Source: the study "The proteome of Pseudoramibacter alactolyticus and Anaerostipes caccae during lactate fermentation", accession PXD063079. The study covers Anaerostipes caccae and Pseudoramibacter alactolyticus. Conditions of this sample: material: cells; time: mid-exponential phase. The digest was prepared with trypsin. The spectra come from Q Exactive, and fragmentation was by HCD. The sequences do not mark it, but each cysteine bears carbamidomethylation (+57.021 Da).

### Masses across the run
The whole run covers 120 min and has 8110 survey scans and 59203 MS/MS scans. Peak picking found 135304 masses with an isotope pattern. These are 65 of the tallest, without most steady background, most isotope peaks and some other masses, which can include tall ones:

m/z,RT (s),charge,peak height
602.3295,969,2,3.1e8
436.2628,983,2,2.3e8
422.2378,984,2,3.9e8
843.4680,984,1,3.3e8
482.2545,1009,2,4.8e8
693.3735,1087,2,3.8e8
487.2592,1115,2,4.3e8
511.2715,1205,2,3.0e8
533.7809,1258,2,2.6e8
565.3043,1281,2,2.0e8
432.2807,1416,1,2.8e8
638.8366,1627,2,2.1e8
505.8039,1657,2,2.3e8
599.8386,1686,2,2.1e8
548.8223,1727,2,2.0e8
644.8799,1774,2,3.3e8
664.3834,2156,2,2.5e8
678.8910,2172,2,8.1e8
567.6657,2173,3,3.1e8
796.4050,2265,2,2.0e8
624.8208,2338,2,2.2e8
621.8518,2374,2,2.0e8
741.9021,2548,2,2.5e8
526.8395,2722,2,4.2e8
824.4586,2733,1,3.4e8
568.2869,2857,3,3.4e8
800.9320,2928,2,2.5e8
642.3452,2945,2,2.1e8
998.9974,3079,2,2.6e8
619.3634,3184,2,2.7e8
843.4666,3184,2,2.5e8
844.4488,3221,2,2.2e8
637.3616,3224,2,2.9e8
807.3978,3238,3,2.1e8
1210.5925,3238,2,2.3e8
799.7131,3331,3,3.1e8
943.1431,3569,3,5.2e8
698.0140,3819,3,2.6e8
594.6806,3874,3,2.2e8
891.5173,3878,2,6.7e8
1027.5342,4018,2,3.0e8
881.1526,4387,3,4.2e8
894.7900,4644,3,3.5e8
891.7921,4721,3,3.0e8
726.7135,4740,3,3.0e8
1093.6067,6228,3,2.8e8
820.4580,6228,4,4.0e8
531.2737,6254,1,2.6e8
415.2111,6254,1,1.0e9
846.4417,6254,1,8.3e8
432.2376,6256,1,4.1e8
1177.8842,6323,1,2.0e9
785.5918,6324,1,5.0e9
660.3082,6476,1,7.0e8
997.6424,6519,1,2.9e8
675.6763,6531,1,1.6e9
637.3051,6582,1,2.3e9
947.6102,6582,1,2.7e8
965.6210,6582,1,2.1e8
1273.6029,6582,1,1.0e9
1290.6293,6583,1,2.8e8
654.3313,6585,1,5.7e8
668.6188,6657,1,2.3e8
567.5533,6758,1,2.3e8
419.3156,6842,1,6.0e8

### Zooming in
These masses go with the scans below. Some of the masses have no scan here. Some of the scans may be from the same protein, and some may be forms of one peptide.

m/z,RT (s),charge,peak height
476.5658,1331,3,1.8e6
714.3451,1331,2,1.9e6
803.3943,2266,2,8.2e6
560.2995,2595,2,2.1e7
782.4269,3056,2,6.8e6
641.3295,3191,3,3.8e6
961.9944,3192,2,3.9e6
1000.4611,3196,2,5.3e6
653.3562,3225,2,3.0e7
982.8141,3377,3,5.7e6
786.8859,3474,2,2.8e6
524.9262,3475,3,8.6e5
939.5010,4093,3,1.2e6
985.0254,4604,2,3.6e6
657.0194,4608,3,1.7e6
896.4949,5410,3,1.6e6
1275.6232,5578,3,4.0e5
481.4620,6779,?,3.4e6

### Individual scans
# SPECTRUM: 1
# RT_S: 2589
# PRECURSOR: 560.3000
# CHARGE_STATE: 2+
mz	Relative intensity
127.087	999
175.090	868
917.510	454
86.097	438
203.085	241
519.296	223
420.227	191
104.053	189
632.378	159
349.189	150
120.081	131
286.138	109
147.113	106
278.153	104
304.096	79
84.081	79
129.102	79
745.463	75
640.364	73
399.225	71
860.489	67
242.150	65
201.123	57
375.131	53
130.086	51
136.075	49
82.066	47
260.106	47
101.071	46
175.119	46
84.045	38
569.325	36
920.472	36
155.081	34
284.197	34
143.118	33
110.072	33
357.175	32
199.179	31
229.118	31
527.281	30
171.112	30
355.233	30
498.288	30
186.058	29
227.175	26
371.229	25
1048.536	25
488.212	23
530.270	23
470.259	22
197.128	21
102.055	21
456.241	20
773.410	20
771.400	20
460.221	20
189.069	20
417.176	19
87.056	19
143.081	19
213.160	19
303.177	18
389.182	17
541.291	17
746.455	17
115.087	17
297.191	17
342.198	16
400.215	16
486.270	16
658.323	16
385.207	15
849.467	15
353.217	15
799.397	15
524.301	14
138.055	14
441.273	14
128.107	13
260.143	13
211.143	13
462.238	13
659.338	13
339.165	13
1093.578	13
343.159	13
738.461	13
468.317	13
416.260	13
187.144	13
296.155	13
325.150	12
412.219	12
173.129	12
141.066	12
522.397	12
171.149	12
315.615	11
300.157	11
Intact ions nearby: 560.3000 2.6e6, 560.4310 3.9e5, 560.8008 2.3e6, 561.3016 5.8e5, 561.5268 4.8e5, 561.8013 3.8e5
Identified fragments:
ion	m/z
y1	175.119
y3	349.189
y4	519.296
y5	632.378
y7	860.489
y8	917.510
b2	203.085
b3	260.106
b5	488.212
b7	771.400
y9-NH3²⁺	486.270
a2	175.090
a5	460.221
int(EV-CO)	201.123
int(VL)	213.160
int(EV)	229.118
int(LK(ac))	284.197
int(GEV)	286.138
int(LK(ac)S-H2O)	353.217
int(AGEV)	357.175
int(LK(ac)S)	371.229
int(GEVL)	399.225
Imm-E-H2O	84.045
Imm-L/I	86.097
Imm-E	102.055
Imm-M	104.053
Imm-K(ac)	143.118
Candidate: MAGEVLK(ac)SSR - 30%; else something else - 70%
Protein: Anaerobic ribonucleoside-triphosphate reductase (nrdD, B0MGX4, Anaerostipes caccae), if the peptide is right

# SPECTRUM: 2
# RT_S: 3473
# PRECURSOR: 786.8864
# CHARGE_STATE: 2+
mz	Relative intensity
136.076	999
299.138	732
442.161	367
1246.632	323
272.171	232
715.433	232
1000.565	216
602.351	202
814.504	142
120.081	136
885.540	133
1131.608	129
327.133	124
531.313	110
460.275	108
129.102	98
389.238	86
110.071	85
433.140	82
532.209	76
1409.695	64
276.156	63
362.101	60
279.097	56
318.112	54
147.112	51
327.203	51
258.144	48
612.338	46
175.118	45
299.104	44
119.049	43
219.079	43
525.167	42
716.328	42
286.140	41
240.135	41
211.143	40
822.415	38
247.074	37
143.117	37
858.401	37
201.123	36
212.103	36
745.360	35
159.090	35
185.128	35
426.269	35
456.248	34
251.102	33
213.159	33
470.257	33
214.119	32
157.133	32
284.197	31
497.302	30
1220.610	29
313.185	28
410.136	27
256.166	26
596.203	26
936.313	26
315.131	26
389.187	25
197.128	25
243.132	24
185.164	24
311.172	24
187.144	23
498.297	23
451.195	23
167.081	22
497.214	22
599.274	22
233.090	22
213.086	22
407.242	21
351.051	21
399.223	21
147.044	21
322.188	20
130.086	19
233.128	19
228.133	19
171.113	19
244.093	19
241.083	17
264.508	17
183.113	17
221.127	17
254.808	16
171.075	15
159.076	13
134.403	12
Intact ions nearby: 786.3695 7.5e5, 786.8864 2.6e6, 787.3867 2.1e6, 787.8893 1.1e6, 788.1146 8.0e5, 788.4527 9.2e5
Identified fragments:
ion	m/z
y1	147.112
y2	276.156
y3	389.238
y4	460.275
y5	531.313
y6	602.351
y7	715.433
y8	814.504
y9	885.540
y10	1000.565
y11	1131.608
y12	1246.632
y13	1409.695
b2	327.133
b3	442.161
y1-H2O	129.102
y1-NH3	130.086
y2-H2O	258.144
a2	299.138
int(AV-CO)	143.117
int(IA-CO)	157.133
int(AV)	171.113
int(IA)	185.128
int(VI-CO)	185.164
int(VI)	213.159
int(AAA)	214.119
int(DM-CO)	219.079
int(LE)	243.132
int(DM)	247.074
int(YD-CO)	251.102
int(IAA)	256.166
int(YD)	279.097
int(AVI)	284.197
int(DAV)	286.140
int(MDA)	318.112
int(IAAA)	327.203
int(DMD)	362.101
int(DAVI)	399.223
int(YDM)	410.136
int(DMDA)	433.140
int(YDMD)	525.167
Imm-Y	136.076
Candidate: YYDMDAVIAAALEK - 99%
Protein: UDP-galactopyranose mutase (glf, E6MFA2)

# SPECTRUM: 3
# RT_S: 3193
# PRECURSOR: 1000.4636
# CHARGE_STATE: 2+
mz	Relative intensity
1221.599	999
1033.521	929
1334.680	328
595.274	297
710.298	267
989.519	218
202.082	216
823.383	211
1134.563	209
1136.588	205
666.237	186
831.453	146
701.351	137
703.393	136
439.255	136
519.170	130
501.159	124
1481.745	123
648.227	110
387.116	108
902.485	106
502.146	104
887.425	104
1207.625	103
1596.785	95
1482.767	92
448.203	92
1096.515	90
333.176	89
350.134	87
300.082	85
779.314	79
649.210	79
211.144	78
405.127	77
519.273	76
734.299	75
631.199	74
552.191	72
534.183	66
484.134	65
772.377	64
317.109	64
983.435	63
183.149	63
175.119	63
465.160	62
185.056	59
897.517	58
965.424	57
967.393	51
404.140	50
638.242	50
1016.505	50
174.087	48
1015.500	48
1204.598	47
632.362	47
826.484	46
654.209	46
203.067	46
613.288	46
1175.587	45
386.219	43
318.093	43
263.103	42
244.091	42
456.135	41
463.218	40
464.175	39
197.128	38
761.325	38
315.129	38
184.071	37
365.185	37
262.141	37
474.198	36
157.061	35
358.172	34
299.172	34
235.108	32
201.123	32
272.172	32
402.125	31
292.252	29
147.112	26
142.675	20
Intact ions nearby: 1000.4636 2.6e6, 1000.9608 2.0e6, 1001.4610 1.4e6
Identified fragments:
ion	m/z
y1	147.112
y2	262.141
y3	333.176
y4	448.203
y5	595.274
y6	710.298
y7	823.383
y9	1033.521
y10	1134.563
y11	1221.599
y12	1334.680
y13	1481.745
y14	1596.785
b2	202.082
b3	317.109
b4	404.140
b5	519.170
b6	666.237
b7	779.314
b9	967.393
y9-H2O	1015.500
y9-NH3	1016.505
b2-H2O	184.071
b2-NH3	185.056
b3-NH3	300.082
b4-NH3	387.116
b5-H2O	501.159
b5-NH3	502.146
b6-H2O	648.227
b6-NH3	649.210
a2	174.087
a6	638.242
int(PI-CO)	183.149
int(IS)	201.123
int(SD)	203.067
int(PI)	211.144
int(DF-CO)	235.108
int(DF)	263.103
int(DSD)	318.093
int(SDF)	350.134
int(SDSD)	405.127
int(PILD)	439.255
int(SDFI)	463.218
int(DSDF)	465.160
int(PILDFD)	701.351
Candidate: NSDSDFISTPILDFDADK - 99%
Protein: Cell division protein SepF (sepF, E6MEK0)

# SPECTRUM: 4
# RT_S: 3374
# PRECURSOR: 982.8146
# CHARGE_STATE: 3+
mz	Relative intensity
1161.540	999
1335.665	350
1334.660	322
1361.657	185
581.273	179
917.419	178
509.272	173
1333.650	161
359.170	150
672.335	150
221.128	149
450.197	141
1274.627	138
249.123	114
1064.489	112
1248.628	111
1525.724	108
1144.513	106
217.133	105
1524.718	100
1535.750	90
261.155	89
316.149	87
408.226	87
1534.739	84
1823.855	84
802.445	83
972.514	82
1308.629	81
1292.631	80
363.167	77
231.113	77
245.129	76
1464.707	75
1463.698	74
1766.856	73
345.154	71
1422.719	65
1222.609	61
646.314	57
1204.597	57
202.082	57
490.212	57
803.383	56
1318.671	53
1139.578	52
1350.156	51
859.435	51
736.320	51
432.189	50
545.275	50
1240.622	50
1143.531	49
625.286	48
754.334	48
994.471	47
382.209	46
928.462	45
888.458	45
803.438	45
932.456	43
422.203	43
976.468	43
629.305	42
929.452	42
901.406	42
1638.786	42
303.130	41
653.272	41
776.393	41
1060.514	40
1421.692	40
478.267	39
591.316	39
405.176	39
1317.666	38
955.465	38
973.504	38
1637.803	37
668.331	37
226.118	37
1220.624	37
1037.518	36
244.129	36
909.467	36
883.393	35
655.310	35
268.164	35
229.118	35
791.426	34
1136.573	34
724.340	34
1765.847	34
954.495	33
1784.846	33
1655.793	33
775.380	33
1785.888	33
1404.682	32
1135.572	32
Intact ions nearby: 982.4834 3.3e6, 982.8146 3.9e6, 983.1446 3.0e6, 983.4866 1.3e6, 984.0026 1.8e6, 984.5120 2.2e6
Identified fragments:
ion	m/z
y2	261.155
y3	408.226
y4	509.272
y5	672.335
y6	803.383
y7	917.419
y8	1064.489
y9	1161.540
y9²⁺	581.273
y10	1274.627
y11	1361.657
y12	1524.718
y13	1637.803
y14	1766.856
y15	1823.855
y21²⁺	1248.628
b2	249.123
b3	363.167
b4	450.197
b6	646.314
b9	994.471
b12	1308.629
b13	1421.692
y2-NH3	244.129
y5-NH3	655.310
y9-H2O	1143.531
y9-NH3	1144.513
b2-H2O	231.113
b3-H2O	345.154
b4-H2O	432.189
b13-NH3	1404.682
b17-H2O²⁺	932.456
a2	221.128
a4	422.203
int(NS)	202.082
int(PF-CO)	217.133
int(PF)	245.129
int(PVA)	268.164
int(TNS)	303.130
int(PFN)	359.170
int(PVAN)	382.209
int(PFNM)	490.212
int(PVANY)	545.275
int(PFNMY)	653.272
y12 13C	1525.724
Candidate: FTNSPVANYKGELYSLPFNMYTFNK picked at isotope +1 - 99%
Protein: UDP-galactopyranose mutase (glf, E6MFA2)

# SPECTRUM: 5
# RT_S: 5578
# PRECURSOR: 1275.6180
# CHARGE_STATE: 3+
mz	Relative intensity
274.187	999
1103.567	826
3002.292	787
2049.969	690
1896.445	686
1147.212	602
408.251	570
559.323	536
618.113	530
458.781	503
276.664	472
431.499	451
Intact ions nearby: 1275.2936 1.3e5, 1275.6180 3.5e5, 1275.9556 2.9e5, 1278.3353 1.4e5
Identified fragments:
ion	m/z
y2	274.187
y5	559.323
y10	1103.567
y19	2049.969
Candidate: LTFDNNYFN(deam)ALYQGIPIGGYTQMVANMLDGIDVR - 15%; else LTFDN(deam)NYFNALYQGIPIGGYTQMVANMLDGIDVR - 15%; else LTFDNN(deam)YFNALYQGIPIGGYTQMVANMLDGIDVR - 10%; else LTFDNNYFNALYQGIPIGGYTQMVANMLDGIDVR picked at isotope +1 - 10%; else something else - 50%
The extra dalton could be deamidation or an isotope peak.
Protein: UDP-galactopyranose mutase (glf, E6MFA2), if the peptide is right

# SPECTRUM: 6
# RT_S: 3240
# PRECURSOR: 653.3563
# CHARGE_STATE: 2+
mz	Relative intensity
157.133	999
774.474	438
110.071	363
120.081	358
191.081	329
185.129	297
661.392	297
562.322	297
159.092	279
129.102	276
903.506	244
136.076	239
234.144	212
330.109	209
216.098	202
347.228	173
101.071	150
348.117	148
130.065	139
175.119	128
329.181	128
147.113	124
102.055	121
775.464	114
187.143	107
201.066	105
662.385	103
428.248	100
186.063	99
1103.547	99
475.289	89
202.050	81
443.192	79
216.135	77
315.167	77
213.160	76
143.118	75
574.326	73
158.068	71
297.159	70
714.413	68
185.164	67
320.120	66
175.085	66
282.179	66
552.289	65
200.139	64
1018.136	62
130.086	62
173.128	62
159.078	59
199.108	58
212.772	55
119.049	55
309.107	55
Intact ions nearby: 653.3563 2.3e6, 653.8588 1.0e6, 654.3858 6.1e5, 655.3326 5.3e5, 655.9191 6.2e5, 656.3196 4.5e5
Identified fragments: none made
Candidate: unknown

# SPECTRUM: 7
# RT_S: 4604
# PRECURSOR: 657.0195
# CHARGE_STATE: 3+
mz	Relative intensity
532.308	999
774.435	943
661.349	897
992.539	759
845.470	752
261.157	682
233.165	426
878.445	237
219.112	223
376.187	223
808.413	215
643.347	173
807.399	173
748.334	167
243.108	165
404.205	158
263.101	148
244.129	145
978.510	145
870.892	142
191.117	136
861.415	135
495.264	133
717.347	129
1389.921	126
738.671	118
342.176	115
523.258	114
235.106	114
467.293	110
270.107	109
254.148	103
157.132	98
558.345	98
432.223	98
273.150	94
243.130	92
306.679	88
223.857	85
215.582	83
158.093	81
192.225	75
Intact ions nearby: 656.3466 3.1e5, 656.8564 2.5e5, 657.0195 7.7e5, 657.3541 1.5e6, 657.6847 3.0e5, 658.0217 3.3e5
Identified fragments:
ion	m/z
y5	532.308
y6	661.349
y7	774.435
y8	845.470
y9	992.539
b2	261.157
b3	376.187
b4	523.258
b7	807.399
b8	878.445
y2-NH3	244.129
y6-H2O	643.347
b8-NH3	861.415
a2	233.165
int(FA-CO)	191.117
int(FA)	219.112
int(FD-CO)	235.106
int(NGA)	243.108
int(FD)	263.101
int(NGAV)	342.176
int(FLNG)	432.223
Candidate: IFDFLNGAVFALEGTINK - 99%
Protein: Cell division protein SepF (sepF, E6MEK0)

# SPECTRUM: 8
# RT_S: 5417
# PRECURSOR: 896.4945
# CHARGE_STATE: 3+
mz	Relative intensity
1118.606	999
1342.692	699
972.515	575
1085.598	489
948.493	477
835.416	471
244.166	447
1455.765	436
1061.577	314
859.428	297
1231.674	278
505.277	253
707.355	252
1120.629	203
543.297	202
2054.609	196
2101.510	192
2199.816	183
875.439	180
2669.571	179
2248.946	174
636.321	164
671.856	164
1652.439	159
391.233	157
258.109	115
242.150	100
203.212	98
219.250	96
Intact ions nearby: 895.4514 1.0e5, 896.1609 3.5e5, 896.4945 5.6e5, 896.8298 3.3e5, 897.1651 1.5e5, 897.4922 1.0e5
Identified fragments: none made
Candidate: no peptide assigned

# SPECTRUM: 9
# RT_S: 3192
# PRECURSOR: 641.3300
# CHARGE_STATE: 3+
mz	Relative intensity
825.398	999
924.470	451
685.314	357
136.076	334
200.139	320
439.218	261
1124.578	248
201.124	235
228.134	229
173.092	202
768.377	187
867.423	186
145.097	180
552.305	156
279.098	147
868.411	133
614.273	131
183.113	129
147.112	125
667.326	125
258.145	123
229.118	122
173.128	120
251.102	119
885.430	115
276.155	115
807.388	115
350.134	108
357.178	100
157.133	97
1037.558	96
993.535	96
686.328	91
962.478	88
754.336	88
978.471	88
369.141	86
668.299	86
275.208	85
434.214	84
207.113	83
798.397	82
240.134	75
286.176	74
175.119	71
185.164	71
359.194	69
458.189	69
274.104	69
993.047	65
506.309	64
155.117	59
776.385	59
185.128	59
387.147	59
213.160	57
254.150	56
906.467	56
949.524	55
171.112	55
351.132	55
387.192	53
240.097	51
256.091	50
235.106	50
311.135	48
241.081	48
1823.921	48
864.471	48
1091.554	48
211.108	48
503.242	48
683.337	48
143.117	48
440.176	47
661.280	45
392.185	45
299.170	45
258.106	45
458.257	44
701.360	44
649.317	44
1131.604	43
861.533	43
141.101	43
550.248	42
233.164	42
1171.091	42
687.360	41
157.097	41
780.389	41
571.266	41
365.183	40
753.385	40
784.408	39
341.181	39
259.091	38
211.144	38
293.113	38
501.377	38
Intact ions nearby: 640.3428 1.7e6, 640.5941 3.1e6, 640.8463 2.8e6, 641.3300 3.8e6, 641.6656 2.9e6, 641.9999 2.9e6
Identified fragments:
ion	m/z
y1	147.112
y2	276.155
y3	439.218
y4	552.305
y5	667.326
y6	768.377
y7	825.398
y8	924.470
y9	1037.558
y10	1124.578
b2	228.134
b3	357.178
b5	614.273
b6	685.314
b7	798.397
b8	885.430
y2-H2O	258.145
y5-H2O	649.317
y7-H2O	807.388
y8-H2O	906.467
b2-NH3	211.108
b7-H2O	780.389
b8-H2O	867.423
b8-NH3	868.411
a2	200.139
int(VG)	157.097
int(AI-CO)	157.133
int(IS-CO)	173.128
int(IS-H2O)	183.113
int(AI)	185.128
int(LV-CO)	185.164
int(IS)	201.124
int(LV)	213.160
int(DI)	229.118
int(EQ-H2O)	240.097
int(EE-H2O)	241.081
int(GTD-H2O)	256.091
int(EQ)	258.106
int(EE)	259.091
int(GTD)	274.104
int(YE)	293.113
int(EEQA)	458.189
Imm-Y	136.076
Candidate: NLEEQAISLVGTDIYEK - 99%
Protein: UDP-galactopyranose mutase (glf, E6MFA2)

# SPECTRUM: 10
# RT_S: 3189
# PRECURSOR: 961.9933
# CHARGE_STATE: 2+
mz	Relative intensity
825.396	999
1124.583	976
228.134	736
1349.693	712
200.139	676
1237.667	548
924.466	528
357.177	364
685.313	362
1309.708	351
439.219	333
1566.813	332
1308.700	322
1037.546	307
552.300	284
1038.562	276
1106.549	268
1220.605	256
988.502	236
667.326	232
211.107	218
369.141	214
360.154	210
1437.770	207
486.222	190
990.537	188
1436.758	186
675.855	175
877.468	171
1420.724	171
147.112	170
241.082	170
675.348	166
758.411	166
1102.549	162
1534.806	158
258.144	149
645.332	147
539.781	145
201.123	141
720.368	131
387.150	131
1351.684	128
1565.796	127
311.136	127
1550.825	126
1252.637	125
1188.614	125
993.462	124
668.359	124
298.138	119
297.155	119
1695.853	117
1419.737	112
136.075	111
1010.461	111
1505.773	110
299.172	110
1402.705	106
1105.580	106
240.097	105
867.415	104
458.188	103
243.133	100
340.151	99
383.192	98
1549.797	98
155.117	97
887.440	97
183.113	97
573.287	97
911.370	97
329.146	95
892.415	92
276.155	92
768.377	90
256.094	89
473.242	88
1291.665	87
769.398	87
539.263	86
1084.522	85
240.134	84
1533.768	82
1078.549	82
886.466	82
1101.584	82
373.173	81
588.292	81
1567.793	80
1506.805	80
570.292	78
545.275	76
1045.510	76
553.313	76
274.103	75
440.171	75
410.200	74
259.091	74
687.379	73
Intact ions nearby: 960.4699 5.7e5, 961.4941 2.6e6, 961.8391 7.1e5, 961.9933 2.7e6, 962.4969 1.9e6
Identified fragments:
ion	m/z
y1	147.112
y2	276.155
y3	439.219
y4	552.300
y5	667.326
y6	768.377
y7	825.396
y8	924.466
y9	1037.546
y10	1124.583
y11	1237.667
y12	1308.700
y13	1436.758
y14	1565.796
b2	228.134
b3	357.177
b4	486.222
b6	685.313
y2-H2O	258.144
y12-NH3	1291.665
y13-NH3	1419.737
b2-NH3	211.107
b3-NH3	340.151
b8-H2O	867.415
a2	200.139
int(IS-H2O)	183.113
int(IS)	201.123
int(EE-H2O)	241.082
int(LE)	243.133
int(GTD-H2O)	256.094
int(EE)	259.091
int(GTD)	274.103
int(EQA-H2O)	311.136
int(EQA)	329.146
int(EEQ-H2O)	369.141
int(VGTD)	373.173
int(EEQ)	387.150
int(EEQA)	458.188
Imm-Y	136.075
y12 13C	1309.708
y13 13C	1437.770
Candidate: NLEEQAISLVGTDIYEK picked at isotope +1 - 99%
Protein: UDP-galactopyranose mutase (glf, E6MFA2)

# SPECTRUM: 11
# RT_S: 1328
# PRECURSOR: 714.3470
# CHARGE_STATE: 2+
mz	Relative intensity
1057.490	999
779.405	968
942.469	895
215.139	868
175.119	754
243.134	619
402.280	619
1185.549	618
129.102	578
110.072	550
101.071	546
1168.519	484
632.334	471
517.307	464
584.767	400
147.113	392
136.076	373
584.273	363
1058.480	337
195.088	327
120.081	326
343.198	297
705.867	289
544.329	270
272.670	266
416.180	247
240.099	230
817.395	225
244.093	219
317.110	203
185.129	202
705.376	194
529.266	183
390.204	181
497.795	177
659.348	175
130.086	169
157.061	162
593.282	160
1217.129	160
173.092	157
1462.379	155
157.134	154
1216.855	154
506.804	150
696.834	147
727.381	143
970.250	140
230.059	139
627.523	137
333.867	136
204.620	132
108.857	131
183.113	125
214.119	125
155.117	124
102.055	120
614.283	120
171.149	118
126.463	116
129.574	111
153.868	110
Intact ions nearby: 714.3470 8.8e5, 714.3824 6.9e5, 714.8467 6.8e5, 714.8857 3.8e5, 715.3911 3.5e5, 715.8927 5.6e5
Identified fragments:
ion	m/z
y1	175.119
y3	402.280
y4	517.307
y5	632.334
y6	779.405
y6²⁺	390.204
y7	942.469
y8	1057.490
y9	1185.549
y9²⁺	593.282
b2	243.134
y9-NH3	1168.519
y9-H2O²⁺	584.273
y9-NH3²⁺	584.767
a2	215.139
a3	343.198
int(QD)	244.093
Imm-Q	101.071
Imm-E	102.055
Imm-F	120.081
Imm-Y	136.076
Candidate: LEQDYFDDKVR - 99%
Protein: UDP-galactopyranose mutase (glf, E6MFA2)

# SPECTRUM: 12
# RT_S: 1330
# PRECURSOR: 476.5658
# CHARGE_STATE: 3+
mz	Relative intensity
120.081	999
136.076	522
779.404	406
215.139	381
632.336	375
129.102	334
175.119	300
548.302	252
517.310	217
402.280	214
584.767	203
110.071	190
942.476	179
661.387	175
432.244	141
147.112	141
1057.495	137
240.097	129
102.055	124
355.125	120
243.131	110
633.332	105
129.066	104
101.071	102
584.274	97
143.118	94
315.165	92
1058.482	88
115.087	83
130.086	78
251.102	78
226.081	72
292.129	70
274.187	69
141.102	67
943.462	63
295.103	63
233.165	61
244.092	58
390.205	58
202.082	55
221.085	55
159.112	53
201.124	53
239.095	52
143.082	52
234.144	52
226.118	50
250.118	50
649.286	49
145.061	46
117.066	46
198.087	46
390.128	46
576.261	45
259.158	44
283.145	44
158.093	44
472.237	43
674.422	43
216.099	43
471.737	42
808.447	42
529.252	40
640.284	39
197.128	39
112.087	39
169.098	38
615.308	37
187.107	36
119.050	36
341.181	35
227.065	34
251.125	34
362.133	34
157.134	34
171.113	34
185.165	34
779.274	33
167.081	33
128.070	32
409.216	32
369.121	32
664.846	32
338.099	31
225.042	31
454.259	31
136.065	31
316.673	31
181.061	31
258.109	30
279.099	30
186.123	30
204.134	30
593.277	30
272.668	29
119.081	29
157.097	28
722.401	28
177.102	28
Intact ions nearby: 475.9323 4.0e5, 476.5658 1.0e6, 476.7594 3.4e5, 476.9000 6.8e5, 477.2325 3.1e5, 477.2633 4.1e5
Same neutral mass as scan 11, in a different charge state and at about the same time. Recurring here: that scan's y3, y4, y5, y6, y6²⁺, y7, y8 and y9²⁺.
Identified fragments:
ion	m/z
y1	175.119
y2	274.187
y3	402.280
y4	517.310
y4²⁺	259.158
y5	632.336
y5²⁺	316.673
y6	779.404
y6²⁺	390.205
y7	942.476
y7²⁺	471.737
y8	1057.495
y8²⁺	529.252
y9²⁺	593.277
b2	243.131
b5	649.286
y1-NH3	158.093
y5-NH3	615.308
y9-H2O²⁺	584.274
y9-NH3²⁺	584.767
a2	215.139
int(QD-CO)	216.099
int(EQ-H2O)	240.097
int(QD)	244.092
int(DY-CO)	251.102
int(EQ)	258.109
int(DY)	279.099
Imm-Q	101.071
Imm-E	102.055
Imm-R-NH3	112.087
Imm-F	120.081
Imm-Y	136.076
y7²⁺ 13C	472.237
Candidate: LEQDYFDDKVR - 99%
Protein: UDP-galactopyranose mutase (glf, E6MFA2)

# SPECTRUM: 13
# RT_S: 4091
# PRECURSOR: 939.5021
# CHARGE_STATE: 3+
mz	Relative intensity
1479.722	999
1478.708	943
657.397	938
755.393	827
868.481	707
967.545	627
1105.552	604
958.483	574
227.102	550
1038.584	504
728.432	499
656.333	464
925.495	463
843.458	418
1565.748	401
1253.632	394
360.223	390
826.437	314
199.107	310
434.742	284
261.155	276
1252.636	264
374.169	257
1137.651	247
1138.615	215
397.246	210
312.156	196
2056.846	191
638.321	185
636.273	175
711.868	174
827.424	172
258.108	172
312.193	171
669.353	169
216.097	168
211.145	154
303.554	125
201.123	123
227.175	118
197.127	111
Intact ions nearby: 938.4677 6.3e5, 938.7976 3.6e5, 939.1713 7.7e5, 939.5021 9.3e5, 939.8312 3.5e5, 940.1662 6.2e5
Identified fragments:
ion	m/z
y2	261.155
y3	360.223
y6	657.397
y7	728.432
y8	843.458
y9	958.483
y10	1105.552
y11	1252.636
y13	1478.708
y14	1565.748
b9	826.437
b10	925.495
b11	1038.584
b12	1137.651
int(PE-CO)	199.107
int(LS)	201.123
int(PL)	211.145
int(GSA)	216.097
int(PE)	227.102
int(PLT)	312.193
int(PEF)	374.169
int(VLSP)	397.246
y11 13C	1253.632
y13 13C	1479.722
Candidate: VAPLTGSAEVLVLSPEFFDDAPSIVNK picked at isotope +1 - 99%
Protein: Cell division protein SepF (sepF, E6MEK0)

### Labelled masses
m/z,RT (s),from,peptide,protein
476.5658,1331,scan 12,LEQDYFDDKVR,glf
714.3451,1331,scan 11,LEQDYFDDKVR,glf
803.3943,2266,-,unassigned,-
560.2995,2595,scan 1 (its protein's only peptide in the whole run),MAGEVLK(ac)SSR (only a guess),"nrdD, if the peptide is right (rests on one peptide)"
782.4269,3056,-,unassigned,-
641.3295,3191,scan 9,NLEEQAISLVGTDIYEK,glf
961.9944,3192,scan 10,NLEEQAISLVGTDIYEK picked at isotope +1,glf
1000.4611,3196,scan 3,NSDSDFISTPILDFDADK,sepF
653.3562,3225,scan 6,unassigned,-
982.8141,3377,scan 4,FTNSPVANYKGELYSLPFNMYTFNK picked at isotope +1,glf
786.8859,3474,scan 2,YYDMDAVIAAALEK,glf
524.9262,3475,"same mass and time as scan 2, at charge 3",YYDMDAVIAAALEK,glf
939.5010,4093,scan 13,VAPLTGSAEVLVLSPEFFDDAPSIVNK picked at isotope +1,sepF
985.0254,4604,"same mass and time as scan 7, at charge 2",IFDFLNGAVFALEGTINK,sepF
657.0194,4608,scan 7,IFDFLNGAVFALEGTINK,sepF
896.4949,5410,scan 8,unassigned,-
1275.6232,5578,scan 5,LTFDNNYFN(deam)ALYQGIPIGGYTQMVANMLDGIDVR (only a guess),"glf, if the peptide is right"
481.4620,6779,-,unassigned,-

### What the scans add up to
- Scans 2, 4, 9, 10, 11 and 12: 4 peptides of UDP-galactopyranose mutase (glf, E6MFA2). These scans cover residues 79-103, 131-147, 210-220 and 349-362 of its 368 residues. Scan 5 may belong here too.
- Scans 3, 7 and 13: 3 peptides of Cell division protein SepF (sepF, E6MEK0). These scans cover residues 55-81, 103-120 and 142-159 of its 159 residues.